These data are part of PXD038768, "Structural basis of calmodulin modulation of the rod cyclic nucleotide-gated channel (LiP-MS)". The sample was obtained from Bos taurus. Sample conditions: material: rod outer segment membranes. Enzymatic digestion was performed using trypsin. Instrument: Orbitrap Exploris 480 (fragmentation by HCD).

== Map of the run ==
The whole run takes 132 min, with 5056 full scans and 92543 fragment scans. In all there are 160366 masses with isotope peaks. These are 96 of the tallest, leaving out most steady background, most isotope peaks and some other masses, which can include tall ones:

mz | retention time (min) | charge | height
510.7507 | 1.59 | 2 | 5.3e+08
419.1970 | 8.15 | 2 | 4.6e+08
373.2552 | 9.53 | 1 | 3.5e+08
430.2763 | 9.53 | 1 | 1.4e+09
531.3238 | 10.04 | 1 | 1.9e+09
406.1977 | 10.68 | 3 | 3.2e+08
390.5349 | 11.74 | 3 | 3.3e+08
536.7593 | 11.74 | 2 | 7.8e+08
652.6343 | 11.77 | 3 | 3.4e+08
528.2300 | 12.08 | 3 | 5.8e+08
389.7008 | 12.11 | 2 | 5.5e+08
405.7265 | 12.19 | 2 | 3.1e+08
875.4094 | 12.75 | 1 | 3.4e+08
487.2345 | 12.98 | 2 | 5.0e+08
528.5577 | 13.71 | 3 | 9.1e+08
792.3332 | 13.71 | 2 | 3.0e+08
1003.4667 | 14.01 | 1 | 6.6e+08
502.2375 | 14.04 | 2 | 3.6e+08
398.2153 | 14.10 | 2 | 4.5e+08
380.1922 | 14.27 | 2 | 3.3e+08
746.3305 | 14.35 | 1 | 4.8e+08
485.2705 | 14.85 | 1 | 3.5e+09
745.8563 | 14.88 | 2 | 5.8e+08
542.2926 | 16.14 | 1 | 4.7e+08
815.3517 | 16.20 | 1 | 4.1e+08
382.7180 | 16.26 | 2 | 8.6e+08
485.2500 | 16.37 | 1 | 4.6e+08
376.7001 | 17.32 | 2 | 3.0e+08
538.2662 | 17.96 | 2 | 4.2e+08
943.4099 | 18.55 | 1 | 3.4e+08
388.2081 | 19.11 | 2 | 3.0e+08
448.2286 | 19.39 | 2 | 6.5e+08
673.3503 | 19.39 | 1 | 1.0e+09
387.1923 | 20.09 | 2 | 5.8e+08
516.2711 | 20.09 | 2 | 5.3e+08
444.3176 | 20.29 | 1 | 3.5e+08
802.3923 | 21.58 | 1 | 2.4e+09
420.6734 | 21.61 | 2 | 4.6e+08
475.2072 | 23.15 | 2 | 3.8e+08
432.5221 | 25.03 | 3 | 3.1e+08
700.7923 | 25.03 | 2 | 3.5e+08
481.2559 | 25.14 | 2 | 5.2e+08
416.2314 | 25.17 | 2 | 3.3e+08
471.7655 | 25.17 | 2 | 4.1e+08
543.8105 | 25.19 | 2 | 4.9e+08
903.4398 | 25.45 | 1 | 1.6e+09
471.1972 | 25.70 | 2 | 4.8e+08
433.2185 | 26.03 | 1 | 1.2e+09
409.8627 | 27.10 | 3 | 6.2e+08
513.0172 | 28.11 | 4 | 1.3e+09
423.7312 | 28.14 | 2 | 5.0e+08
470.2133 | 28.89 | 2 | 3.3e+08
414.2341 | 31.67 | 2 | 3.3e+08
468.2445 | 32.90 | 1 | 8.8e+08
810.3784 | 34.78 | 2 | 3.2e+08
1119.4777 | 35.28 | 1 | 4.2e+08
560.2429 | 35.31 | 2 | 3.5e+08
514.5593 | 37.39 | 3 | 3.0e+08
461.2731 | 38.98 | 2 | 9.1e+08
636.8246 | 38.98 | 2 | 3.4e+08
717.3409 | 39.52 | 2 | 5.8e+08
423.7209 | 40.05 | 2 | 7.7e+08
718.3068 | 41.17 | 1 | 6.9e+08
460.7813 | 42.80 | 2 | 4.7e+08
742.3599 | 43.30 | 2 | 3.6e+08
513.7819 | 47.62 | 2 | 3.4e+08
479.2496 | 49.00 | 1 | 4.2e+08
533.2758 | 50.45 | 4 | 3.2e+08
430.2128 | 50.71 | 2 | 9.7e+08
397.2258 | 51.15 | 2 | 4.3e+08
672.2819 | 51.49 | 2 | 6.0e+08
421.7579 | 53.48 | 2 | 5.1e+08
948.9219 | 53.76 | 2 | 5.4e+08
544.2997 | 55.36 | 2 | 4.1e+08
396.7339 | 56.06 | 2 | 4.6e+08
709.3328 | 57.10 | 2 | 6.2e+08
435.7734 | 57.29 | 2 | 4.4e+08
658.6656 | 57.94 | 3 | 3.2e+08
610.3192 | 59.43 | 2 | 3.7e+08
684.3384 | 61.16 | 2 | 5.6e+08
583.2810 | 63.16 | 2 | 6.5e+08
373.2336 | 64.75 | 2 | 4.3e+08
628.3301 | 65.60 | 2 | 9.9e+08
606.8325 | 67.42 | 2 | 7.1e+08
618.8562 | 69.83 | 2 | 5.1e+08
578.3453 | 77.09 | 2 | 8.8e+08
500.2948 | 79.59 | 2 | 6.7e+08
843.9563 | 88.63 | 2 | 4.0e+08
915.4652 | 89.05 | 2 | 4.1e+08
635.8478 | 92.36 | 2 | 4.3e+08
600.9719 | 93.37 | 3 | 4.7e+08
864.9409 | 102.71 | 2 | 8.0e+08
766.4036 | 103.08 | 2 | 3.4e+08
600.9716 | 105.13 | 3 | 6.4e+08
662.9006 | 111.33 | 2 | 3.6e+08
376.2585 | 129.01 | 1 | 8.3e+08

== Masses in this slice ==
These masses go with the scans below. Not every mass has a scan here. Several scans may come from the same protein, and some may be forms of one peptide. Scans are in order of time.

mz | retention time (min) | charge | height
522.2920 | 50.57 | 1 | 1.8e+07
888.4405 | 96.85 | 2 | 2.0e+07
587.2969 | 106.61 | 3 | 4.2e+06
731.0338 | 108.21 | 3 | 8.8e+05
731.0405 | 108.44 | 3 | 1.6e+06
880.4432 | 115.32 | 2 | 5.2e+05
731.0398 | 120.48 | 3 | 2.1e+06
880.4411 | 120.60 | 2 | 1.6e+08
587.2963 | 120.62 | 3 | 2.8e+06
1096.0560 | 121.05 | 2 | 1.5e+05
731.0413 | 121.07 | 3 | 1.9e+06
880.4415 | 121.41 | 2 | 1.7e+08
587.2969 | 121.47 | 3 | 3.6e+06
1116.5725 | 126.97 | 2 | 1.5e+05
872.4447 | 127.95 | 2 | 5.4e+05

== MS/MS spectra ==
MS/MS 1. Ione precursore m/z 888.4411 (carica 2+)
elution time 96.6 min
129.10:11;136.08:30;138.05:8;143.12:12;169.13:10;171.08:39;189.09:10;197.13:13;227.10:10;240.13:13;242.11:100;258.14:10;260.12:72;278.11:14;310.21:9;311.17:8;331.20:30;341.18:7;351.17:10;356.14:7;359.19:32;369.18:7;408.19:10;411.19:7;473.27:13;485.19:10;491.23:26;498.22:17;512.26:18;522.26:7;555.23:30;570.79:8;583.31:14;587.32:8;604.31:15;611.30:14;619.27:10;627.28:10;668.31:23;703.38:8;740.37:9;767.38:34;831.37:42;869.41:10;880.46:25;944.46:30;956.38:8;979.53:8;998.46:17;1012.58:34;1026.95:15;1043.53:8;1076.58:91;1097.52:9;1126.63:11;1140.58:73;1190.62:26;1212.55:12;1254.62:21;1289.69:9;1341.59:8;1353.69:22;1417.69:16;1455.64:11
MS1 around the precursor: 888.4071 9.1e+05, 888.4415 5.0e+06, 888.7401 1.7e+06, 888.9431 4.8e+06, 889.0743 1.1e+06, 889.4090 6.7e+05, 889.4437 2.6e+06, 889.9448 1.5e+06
Best match: TSAVYNPVIYIM(+15.99)M(+15.99)NK - 99%
Protein: Rhodopsin (RHO, P02699)
Assigned peaks: y1-H2O 129.10, Y immonium 136.08, internal-PV-CO 169.13, b2-H2O 171.08, b2 189.09, internal-PV 197.13, internal-SAV-H2O 240.13, b3-H2O 242.11, internal-SAV 258.14, b3 260.12, internal-YN 278.11, internal-PVI 310.21, internal-NPV 311.17, a4 331.20, b4-H2O 341.18, b4 359.19, y3 408.19, internal-PVIY 473.27, y4-CH4SO 491.23, b5 522.26, y4 555.23, y9 2+ 570.79, y5-CH4SO 604.31, b6-NH3 619.27, y5 668.31, y6-CH4SO 767.38, y6 831.37, y7-CH4SO 880.46, y7 944.46, y8-CH4SO 979.53, y8 1043.53, y9-CH4SO 1076.58, y9 1140.58, y10-CH4SO 1190.62, y10 1254.62, y11-CH4SO 1353.69, y11 1417.69

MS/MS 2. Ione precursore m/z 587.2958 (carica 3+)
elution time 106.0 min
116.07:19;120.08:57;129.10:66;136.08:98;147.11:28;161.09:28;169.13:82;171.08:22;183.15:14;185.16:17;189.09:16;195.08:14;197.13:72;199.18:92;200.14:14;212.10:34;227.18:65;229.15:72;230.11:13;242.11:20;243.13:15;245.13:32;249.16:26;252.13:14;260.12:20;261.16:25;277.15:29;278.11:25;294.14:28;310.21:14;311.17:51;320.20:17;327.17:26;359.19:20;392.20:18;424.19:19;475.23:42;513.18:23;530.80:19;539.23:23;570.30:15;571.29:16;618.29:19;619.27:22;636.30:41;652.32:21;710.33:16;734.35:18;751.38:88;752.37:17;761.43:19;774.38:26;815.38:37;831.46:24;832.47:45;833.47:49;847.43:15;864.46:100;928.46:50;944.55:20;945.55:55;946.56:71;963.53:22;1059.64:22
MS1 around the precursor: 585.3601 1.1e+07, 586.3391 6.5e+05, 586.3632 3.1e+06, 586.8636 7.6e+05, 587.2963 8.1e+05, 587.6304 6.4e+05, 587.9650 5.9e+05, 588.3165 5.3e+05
Against scan 1, this peptide measures about 16.00 Da lighter. Shared peaks include scan 1's b2, b3 and b4. Shifted by that mass: that scan's y3 to 392.20, y4 to 539.23, y5 to 652.32, y6 to 815.38, y7 to 928.46.
Best match: TSAVYNPVIYIM(+15.99)MNK - 95%; TSAVYNPVIYIMM(+15.99)NK - 5%
Protein: Rhodopsin (RHO, P02699)
Assigned peaks (best match): y1-H2O 129.10, Y immonium 136.08, y1 147.11, a2 161.09, b2-H2O 171.08, b2 189.09, b3-H2O 242.11, b3 260.12, y2 261.16, internal-PVI 310.21, internal-NPV 311.17, b4 359.19, y3 392.20, internal-YIM(+15.99) 424.19, y4-CH4SO 475.23, y4 539.23, b6-H2O 618.29, b6-NH3 619.27, b6 636.30, y5 652.32, y6-CH4SO 751.38, y6 815.38, y7-CH4SO 864.46, y7 928.46, y8-CH4SO 963.53

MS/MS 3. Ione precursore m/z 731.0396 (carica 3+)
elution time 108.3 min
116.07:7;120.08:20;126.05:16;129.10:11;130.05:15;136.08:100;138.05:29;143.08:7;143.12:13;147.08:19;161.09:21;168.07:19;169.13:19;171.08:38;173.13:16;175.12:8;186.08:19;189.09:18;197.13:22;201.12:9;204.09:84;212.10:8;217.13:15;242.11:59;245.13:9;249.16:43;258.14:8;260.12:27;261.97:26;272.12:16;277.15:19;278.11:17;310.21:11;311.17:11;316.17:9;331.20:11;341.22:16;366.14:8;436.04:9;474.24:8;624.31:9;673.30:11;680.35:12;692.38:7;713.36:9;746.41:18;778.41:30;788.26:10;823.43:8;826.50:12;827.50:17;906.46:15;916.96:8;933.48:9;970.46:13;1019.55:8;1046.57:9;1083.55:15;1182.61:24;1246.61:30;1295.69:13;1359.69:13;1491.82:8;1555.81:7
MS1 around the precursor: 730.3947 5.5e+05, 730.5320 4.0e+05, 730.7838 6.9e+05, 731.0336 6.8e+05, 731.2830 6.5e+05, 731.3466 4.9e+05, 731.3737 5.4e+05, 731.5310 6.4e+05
Relative to scan 1, the neutral mass is about 415.23 Da heavier. The peaks in common include scan 1's b2 and b3. Shifted by that mass: scan 1's y3 to 823.43 (y6 here), y4 to 970.46 (y7 here), y5 to 1083.55 (y8 here), y6 to 1246.61 (y9 here), y7 to 1359.69 (y10 here).
Best match: TSAVYNPVIYIM(+15.99)MNKQFR - 90%; TSAVYNPVIYIMM(+15.99)NKQFR - 5%
Protein: Rhodopsin (RHO, P02699)
Assigned peaks (best match): F immonium 120.08, Y immonium 136.08, a2 161.09, b2-H2O 171.08, y1 175.12, b2 189.09, b3-H2O 242.11, internal-SAV 258.14, b3 260.12, internal-PVI 310.21, internal-NPV 311.17, internal-VYNP 474.24, y10 2+ 680.35, y5 692.38, y12-CH4SO 2+ 746.41, y12 2+ 778.41, y6 823.43, y7-CH4SO 906.46, y14 2+ 916.96, y7 970.46, y8-CH4SO 1019.55, y8 1083.55, y9-CH4SO 1182.61, y9 1246.61, y10-CH4SO 1295.69, y10 1359.69, y12-CH4SO 1491.82, y12 1555.81

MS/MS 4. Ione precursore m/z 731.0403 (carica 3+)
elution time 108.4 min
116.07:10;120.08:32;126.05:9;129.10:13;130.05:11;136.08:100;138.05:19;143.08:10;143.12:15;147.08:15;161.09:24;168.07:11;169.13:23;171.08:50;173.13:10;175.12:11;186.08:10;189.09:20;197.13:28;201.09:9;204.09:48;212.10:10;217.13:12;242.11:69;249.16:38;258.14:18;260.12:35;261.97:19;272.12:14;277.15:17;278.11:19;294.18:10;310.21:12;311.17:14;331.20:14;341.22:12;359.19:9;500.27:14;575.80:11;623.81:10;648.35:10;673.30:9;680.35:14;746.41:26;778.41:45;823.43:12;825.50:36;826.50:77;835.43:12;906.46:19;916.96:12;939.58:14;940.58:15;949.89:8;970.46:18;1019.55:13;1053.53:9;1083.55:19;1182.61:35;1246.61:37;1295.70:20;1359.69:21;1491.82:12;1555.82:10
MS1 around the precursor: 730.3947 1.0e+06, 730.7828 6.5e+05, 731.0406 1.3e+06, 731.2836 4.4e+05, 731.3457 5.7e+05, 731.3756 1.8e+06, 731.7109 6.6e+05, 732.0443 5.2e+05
Same precursor as scan 3 and at about the same time. Recurring here: that scan's y7, y8, y9, y10, y10 2+, y12, y12 2+ and y14 2+.
Best match: TSAVYNPVIYIM(+15.99)MNKQFR - 95%
Protein: Rhodopsin (RHO, P02699)
Assigned peaks: F immonium 120.08, Y immonium 136.08, a2 161.09, internal-PV-CO 169.13, b2-H2O 171.08, y1 175.12, b2 189.09, internal-PV 197.13, internal-NP 212.10, b3-H2O 242.11, internal-IY-CO 249.16, internal-SAV 258.14, b3 260.12, internal-IY 277.15, internal-YN 278.11, internal-PVI 310.21, internal-NPV 311.17, a4 331.20, b4 359.19, y9 2+ 623.81, y10-CH4SO 2+ 648.35, y10 2+ 680.35, y12-CH4SO 2+ 746.41, y12 2+ 778.41, y6 823.43, y13 2+ 835.43, y7-CH4SO 906.46, y14 2+ 916.96, y7 970.46, y8-CH4SO 1019.55, y8 1083.55, y9-CH4SO 1182.61, y9 1246.61, y10-CH4SO 1295.70, y10 1359.69, y12-CH4SO 1491.82, y12 1555.82

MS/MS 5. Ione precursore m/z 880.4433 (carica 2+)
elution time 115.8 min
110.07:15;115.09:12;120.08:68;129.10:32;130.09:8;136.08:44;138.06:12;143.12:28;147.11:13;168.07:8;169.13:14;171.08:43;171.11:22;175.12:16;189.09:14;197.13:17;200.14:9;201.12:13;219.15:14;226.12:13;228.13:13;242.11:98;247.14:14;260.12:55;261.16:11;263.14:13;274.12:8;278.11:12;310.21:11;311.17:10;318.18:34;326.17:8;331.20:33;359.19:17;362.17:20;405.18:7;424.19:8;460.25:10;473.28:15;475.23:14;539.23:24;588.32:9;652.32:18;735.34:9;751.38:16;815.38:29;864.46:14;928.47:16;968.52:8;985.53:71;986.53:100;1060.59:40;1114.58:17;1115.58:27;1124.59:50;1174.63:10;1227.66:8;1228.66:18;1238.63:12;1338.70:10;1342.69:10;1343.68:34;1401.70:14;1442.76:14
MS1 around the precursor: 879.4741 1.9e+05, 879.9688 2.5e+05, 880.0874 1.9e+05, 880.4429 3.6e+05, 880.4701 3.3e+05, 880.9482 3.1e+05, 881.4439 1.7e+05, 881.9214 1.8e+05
The same neutral mass as scan 2, at another charge, but 10 min later. Shared peaks include scan 2's b3, b4, y1, y2, y4, y5, y6 and y7.
Best match: TSAVYNPVIYIM(+15.99)MNK - 55%; TSAVYNPVIYIMM(+15.99)NK - 40%
Protein: Rhodopsin (RHO, P02699)
Assigned peaks (best match): y1-H2O 129.10, y1-NH3 130.09, Y immonium 136.08, y1 147.11, b2-H2O 171.08, b2 189.09, b3-H2O 242.11, b3 260.12, y2 261.16, internal-PVI 310.21, internal-NPV 311.17, a4 331.20, b4 359.19, internal-YIM(+15.99) 424.19, internal-PVIY 473.28, y4-CH4SO 475.23, y4 539.23, y5-CH4SO 588.32, y5 652.32, y6-CH4SO 751.38, y6 815.38, y7-CH4SO 864.46, y7 928.47, y9-CH4SO 1060.59, y9 1124.59, y10-CH4SO 1174.63, y10 1238.63, y11 1401.70

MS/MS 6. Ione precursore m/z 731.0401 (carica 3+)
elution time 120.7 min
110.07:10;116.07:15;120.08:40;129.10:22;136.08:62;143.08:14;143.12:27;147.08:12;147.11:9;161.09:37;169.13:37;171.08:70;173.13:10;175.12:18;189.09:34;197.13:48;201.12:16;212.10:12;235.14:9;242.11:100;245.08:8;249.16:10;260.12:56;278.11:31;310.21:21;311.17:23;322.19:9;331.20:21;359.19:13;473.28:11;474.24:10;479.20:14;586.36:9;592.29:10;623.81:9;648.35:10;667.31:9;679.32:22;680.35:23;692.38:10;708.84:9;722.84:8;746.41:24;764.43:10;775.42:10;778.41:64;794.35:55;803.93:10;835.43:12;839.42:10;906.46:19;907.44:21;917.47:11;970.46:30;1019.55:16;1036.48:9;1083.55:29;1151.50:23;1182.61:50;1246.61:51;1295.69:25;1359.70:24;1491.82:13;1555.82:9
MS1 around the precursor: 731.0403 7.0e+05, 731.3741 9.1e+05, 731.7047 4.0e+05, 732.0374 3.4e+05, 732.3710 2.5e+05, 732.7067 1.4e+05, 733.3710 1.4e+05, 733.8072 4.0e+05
The same precursor as scan 4, but 12 min later. A modification may sit on another residue here, which would move the fragments between the two sites. The peaks in common include scan 4's y8, y9, y9 2+, y10, y10 2+, y12, y12 2+ and y13 2+.
Best match: TSAVYNPVIYIMM(+15.99)NKQFR - 95%
Protein: Rhodopsin (RHO, P02699)
Assigned peaks: F immonium 120.08, Y immonium 136.08, a2 161.09, internal-PV-CO 169.13, b2-H2O 171.08, y1 175.12, b2 189.09, internal-PV 197.13, internal-NP 212.10, b3-H2O 242.11, b3 260.12, internal-YN 278.11, internal-PVI 310.21, internal-NPV 311.17, y2 322.19, a4 331.20, b4 359.19, internal-PVIY 473.28, internal-VYNP 474.24, internal-PVIYI 586.36, y9 2+ 623.81, y10-CH4SO 2+ 648.35, y10 2+ 680.35, y5 692.38, y12-CH4SO 2+ 746.41, y6-CH4SO 775.42, y12 2+ 778.41, y13 2+ 835.43, y6 839.42, y7-CH4SO 906.46, y7 970.46, y8-CH4SO 1019.55, y8 1083.55, y9-CH4SO 1182.61, y9 1246.61, y10-CH4SO 1295.69, y10 1359.70, y12-CH4SO 1491.82, y12 1555.82

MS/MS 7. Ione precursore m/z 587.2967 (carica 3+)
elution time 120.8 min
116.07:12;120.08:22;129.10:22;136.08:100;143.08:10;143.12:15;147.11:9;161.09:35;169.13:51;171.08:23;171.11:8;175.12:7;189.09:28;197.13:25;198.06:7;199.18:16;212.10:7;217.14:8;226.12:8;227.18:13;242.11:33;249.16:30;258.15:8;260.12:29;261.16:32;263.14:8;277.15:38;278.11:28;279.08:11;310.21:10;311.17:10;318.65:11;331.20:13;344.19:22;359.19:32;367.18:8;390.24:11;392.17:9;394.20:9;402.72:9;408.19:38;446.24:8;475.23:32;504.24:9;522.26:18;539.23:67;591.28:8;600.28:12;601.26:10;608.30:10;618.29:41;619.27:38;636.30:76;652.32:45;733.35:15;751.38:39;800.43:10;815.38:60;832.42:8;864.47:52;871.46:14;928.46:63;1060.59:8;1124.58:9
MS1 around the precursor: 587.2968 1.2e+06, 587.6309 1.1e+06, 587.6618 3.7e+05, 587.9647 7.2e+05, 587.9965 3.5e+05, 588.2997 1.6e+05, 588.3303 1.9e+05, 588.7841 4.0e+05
The same precursor as scan 2, but 15 min later. A modification may sit on another residue here, which would move the fragments between the two sites. The peaks in common include that scan's b4, b6, y1, y2, y4, y5, y6 and y7.
Best match: TSAVYNPVIYIMM(+15.99)NK - 95%
Protein: Rhodopsin (RHO, P02699)
Assigned peaks: y1-H2O 129.10, Y immonium 136.08, internal-AV-CO 143.12, y1 147.11, a2 161.09, internal-PV-CO 169.13, b2-H2O 171.08, internal-AV 171.11, b2 189.09, internal-PV 197.13, internal-NP 212.10, b3-H2O 242.11, internal-IY-CO 249.16, internal-SAV 258.15, b3 260.12, y2 261.16, internal-VY 263.14, internal-IY 277.15, internal-YN 278.11, internal-MM(+15.99) 279.08, internal-PVI 310.21, internal-NPV 311.17, a4 331.20, y3-CH4SO 344.19, b4 359.19, internal-IYI 390.24, internal-IMM(+15.99) 392.17, y3 408.19, y4-CH4SO 475.23, b5-H2O 504.24, b5 522.26, y4 539.23, a6 608.30, b6-H2O 618.29, b6-NH3 619.27, b6 636.30, y5 652.32, b7 733.35, y6-CH4SO 751.38, y6 815.38, b8 832.42, y7-CH4SO 864.47, y7 928.46, y9-CH4SO 1060.59, y9 1124.58

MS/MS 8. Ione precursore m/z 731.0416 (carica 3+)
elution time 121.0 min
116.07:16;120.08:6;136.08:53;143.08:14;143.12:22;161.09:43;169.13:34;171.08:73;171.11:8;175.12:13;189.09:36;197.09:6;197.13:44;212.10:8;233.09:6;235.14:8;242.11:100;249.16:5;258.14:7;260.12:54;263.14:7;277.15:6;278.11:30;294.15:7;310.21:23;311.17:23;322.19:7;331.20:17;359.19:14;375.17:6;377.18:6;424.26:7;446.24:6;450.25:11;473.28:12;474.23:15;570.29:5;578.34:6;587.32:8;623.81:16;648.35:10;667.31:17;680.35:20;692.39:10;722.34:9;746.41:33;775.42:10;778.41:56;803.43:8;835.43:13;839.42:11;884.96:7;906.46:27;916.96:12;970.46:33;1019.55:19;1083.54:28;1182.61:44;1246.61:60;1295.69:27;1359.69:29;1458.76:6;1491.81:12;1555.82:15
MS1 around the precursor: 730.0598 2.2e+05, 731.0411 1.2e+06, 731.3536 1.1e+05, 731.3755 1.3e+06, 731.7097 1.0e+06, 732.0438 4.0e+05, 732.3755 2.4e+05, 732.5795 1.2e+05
The same precursor as scan 4, but 13 min later. A modification may sit on another residue here, which would move the fragments between the two sites. The peaks in common include that scan's y9, y9 2+, y10, y10 2+, y12, y12 2+, y13 2+ and y14 2+.
Best match: TSAVYNPVIYIMM(+15.99)NKQFR - 95%
Protein: Rhodopsin (RHO, P02699)
Assigned peaks: F immonium 120.08, Y immonium 136.08, internal-AV-CO 143.12, a2 161.09, internal-PV-CO 169.13, b2-H2O 171.08, internal-AV 171.11, y1 175.12, b2 189.09, internal-PV 197.13, internal-NP 212.10, internal-VY-CO 235.14, b3-H2O 242.11, internal-IY-CO 249.16, internal-SAV 258.14, b3 260.12, internal-VY 263.14, internal-IY 277.15, internal-YN 278.11, internal-PVI 310.21, internal-NPV 311.17, y2 322.19, a4 331.20, b4 359.19, internal-YNP 375.17, internal-VYN 377.18, internal-NPVI 424.26, y3 450.25, internal-PVIY 473.28, internal-VYNP 474.23, y4 578.34, y9 2+ 623.81, y10-CH4SO 2+ 648.35, y10 2+ 680.35, y5 692.39, y12-CH4SO 2+ 746.41, y6-CH4SO 775.42, y12 2+ 778.41, y13-CH4SO 2+ 803.43, y13 2+ 835.43, y6 839.42, y14-CH4SO 2+ 884.96, y7-CH4SO 906.46, y14 2+ 916.96, y7 970.46, y8-CH4SO 1019.55, y8 1083.54, y9-CH4SO 1182.61, y9 1246.61, y10-CH4SO 1295.69, y10 1359.69, y11 1458.76, y12-CH4SO 1491.81, y12 1555.82

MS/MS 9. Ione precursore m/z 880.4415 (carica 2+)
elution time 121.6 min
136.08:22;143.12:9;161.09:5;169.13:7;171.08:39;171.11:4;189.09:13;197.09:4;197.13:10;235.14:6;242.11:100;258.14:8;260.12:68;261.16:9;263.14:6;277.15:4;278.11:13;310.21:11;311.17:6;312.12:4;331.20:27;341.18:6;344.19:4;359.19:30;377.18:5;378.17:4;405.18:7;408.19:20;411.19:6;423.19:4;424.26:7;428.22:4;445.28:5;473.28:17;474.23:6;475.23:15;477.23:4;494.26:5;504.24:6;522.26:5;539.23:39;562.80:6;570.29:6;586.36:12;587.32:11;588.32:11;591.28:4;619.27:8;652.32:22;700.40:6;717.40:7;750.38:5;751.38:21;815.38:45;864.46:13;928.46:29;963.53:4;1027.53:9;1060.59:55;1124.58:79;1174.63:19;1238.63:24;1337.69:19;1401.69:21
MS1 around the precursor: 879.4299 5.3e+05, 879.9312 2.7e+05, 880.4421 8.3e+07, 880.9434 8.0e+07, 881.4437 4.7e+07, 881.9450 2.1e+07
The same neutral mass as scan 7, at another charge. Shared peaks include that scan's b5, y2, y3, y4, y5, y6, y7 and y9.
Best match: TSAVYNPVIYIMM(+15.99)NK - 98%
Protein: Rhodopsin (RHO, P02699)
Assigned peaks: Y immonium 136.08, internal-AV-CO 143.12, a2 161.09, internal-PV-CO 169.13, b2-H2O 171.08, internal-AV 171.11, b2 189.09, internal-PV 197.13, internal-VY-CO 235.14, b3-H2O 242.11, internal-SAV 258.14, b3 260.12, y2 261.16, internal-VY 263.14, internal-IY 277.15, internal-YN 278.11, internal-PVI 310.21, internal-NPV 311.17, a4 331.20, b4-H2O 341.18, y3-CH4SO 344.19, b4 359.19, internal-VYN 377.18, y3 408.19, internal-NPVI 424.26, internal-PVIY 473.28, internal-VYNP 474.23, y4-CH4SO 475.23, a5 494.26, b5-H2O 504.24, b5 522.26, y4 539.23, y9 2+ 562.80, internal-PVIYI 586.36, y5-CH4SO 588.32, b6-NH3 619.27, y5 652.32, internal-PVIYIM 717.40, y6-CH4SO 751.38, y6 815.38, y7-CH4SO 864.46, y7 928.46, y8-CH4SO 963.53, y8 1027.53, y9-CH4SO 1060.59, y9 1124.58, y10-CH4SO 1174.63, y10 1238.63, y11-CH4SO 1337.69, y11 1401.69

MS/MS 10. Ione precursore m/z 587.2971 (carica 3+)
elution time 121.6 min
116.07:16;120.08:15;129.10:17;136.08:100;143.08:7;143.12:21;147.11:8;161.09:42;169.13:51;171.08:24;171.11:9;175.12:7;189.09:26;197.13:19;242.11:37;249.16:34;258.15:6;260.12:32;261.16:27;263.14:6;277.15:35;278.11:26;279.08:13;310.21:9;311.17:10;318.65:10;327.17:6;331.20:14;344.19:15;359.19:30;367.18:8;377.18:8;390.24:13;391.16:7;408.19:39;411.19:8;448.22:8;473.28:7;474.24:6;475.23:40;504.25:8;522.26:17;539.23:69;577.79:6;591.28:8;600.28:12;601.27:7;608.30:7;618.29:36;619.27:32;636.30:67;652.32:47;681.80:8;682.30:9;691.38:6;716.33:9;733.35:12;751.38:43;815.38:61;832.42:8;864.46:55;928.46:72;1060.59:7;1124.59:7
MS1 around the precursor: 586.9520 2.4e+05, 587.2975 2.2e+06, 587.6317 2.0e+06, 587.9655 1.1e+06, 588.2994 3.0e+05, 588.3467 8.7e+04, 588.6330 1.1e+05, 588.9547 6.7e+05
The same neutral mass as scan 9, at another charge and at about the same time. Shared peaks include scan 9's b5, y2, y3, y4, y5, y6, y7 and y9.
Best match: TSAVYNPVIYIMM(+15.99)NK - 98%
Protein: Rhodopsin (RHO, P02699)
Assigned peaks: y1-H2O 129.10, Y immonium 136.08, internal-AV-CO 143.12, y1 147.11, a2 161.09, internal-PV-CO 169.13, b2-H2O 171.08, internal-AV 171.11, b2 189.09, internal-PV 197.13, b3-H2O 242.11, internal-IY-CO 249.16, internal-SAV 258.15, b3 260.12, y2 261.16, internal-VY 263.14, internal-IY 277.15, internal-YN 278.11, internal-MM(+15.99) 279.08, internal-PVI 310.21, internal-NPV 311.17, a4 331.20, y3-CH4SO 344.19, b4 359.19, internal-VYN 377.18, internal-IYI 390.24, y3-NH3 391.16, y3 408.19, internal-AVYN 448.22, internal-PVIY 473.28, internal-VYNP 474.24, y4-CH4SO 475.23, b5-H2O 504.25, b5 522.26, y4 539.23, a6 608.30, b6-H2O 618.29, b6-NH3 619.27, b6 636.30, y5 652.32, b7-NH3 716.33, b7 733.35, y6-CH4SO 751.38, y6 815.38, b8 832.42, y7-CH4SO 864.46, y7 928.46, y9-CH4SO 1060.59, y9 1124.59

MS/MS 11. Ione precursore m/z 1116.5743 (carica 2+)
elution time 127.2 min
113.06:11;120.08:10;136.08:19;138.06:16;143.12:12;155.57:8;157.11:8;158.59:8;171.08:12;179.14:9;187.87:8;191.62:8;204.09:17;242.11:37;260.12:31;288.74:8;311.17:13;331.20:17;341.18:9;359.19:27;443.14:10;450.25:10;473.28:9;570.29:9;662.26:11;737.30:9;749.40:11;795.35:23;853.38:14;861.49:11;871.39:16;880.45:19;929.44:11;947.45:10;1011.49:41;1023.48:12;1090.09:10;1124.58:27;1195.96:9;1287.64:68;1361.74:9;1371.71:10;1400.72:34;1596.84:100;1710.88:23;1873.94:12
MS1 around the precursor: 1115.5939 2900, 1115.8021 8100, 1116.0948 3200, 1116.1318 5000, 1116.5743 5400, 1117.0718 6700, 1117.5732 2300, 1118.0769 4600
Relative to scan 8, this peptide measures about 41.03 Da heavier. Recurring here: that scan's b3, b4 and y3. Shifted by that mass: scan 8's y6 to 880.45, y7 to 1011.49, y8 to 1124.58, y9 to 1287.64, y10 to 1400.72.
Best match: TSAVYNPVIYIMMNK(+57.02)QFR - 70%
Protein: Rhodopsin (RHO, P02699), if the peptide is right
Assigned peaks: F immonium 120.08, Y immonium 136.08, b2-H2O 171.08, b3-H2O 242.11, b3 260.12, internal-NPV 311.17, a4 331.20, b4-H2O 341.18, b4 359.19, y3 450.25, internal-PVIY 473.28, y5 749.40, y6 880.45, y7 1011.49, y8 1124.58, y9 1287.64, y10 1400.72, y12 1596.84, y13 1710.88, y14 1873.94

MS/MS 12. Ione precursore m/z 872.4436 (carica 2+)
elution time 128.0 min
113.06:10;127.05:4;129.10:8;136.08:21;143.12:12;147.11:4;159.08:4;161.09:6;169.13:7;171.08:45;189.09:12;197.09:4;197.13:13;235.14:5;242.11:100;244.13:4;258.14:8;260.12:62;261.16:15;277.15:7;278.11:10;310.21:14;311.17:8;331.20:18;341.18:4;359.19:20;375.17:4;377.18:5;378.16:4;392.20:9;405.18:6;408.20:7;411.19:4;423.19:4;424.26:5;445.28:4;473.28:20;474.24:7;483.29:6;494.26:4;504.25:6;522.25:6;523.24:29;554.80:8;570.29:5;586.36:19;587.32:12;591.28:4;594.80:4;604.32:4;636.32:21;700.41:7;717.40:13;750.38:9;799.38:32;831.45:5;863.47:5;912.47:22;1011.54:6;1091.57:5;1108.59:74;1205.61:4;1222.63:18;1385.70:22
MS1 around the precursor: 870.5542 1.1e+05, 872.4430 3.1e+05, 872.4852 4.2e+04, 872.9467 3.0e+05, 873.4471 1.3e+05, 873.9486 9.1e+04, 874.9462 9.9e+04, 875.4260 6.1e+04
Compared with scan 2, this peptide measures about 15.99 Da lighter. Recurring here: scan 2's b2, b3, b4, y1, y2 and y3. Shifted by that mass: that scan's y4 to 523.24, y5 to 636.32, y6 to 799.38, y7 to 912.47.
Best match: TSAVYNPVIYIMMNK - 99%
Protein: Rhodopsin (RHO, P02699)
Assigned peaks: y1-H2O 129.10, Y immonium 136.08, y1 147.11, internal-SA 159.08, a2 161.09, internal-PV-CO 169.13, b2-H2O 171.08, b2 189.09, internal-PV 197.13, b3-H2O 242.11, y2-NH3 244.13, internal-SAV 258.14, b3 260.12, y2 261.16, internal-IY 277.15, internal-YN 278.11, internal-PVI 310.21, internal-NPV 311.17, a4 331.20, b4-H2O 341.18, b4 359.19, y3-NH3 375.17, internal-VYN 377.18, y3 392.20, internal-YIM 408.20, internal-NPVI 424.26, internal-PVIY 473.28, internal-VYNP 474.24, a5 494.26, b5-H2O 504.25, b5 522.25, y4 523.24, y9 2+ 554.80, internal-PVIYI 586.36, y5 636.32, internal-PVIYIM 717.40, y6 799.38, y7 912.47, y8 1011.54, y9-NH3 1091.57, y9 1108.59, y10-NH3 1205.61, y10 1222.63, y11 1385.70

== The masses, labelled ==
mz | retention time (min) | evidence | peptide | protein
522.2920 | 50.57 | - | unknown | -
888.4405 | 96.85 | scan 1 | TSAVYNPVIYIM(+15.99)M(+15.99)NK | RHO
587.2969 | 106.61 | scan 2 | TSAVYNPVIYIM(+15.99)MNK (site uncertain) | RHO
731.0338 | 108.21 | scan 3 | TSAVYNPVIYIM(+15.99)MNKQFR (site uncertain) | RHO
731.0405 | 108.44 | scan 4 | TSAVYNPVIYIM(+15.99)MNKQFR | RHO
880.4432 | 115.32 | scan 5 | TSAVYNPVIYIM(+15.99)MNK (site uncertain) | RHO
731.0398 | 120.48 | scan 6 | TSAVYNPVIYIMM(+15.99)NKQFR | RHO
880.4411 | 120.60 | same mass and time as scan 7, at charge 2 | TSAVYNPVIYIMM(+15.99)NK | RHO
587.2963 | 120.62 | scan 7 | TSAVYNPVIYIMM(+15.99)NK | RHO
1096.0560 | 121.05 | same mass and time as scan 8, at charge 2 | TSAVYNPVIYIMM(+15.99)NKQFR | RHO
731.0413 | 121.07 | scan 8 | TSAVYNPVIYIMM(+15.99)NKQFR | RHO
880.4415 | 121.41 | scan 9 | TSAVYNPVIYIMM(+15.99)NK | RHO
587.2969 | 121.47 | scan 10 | TSAVYNPVIYIMM(+15.99)NK | RHO
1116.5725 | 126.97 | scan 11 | TSAVYNPVIYIMMNK(+57.02)QFR (uncertain) | RHO, if the peptide is right
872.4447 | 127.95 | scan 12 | TSAVYNPVIYIMMNK | RHO

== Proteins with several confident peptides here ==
- Scans 1, 2, 3, 4, 5, 6, 7, 8, 9, 10 and 12: 2 peptides of Rhodopsin (RHO, P02699). These scans cover residues 297-314 of its 348 residues. Scan 11 may belong here too.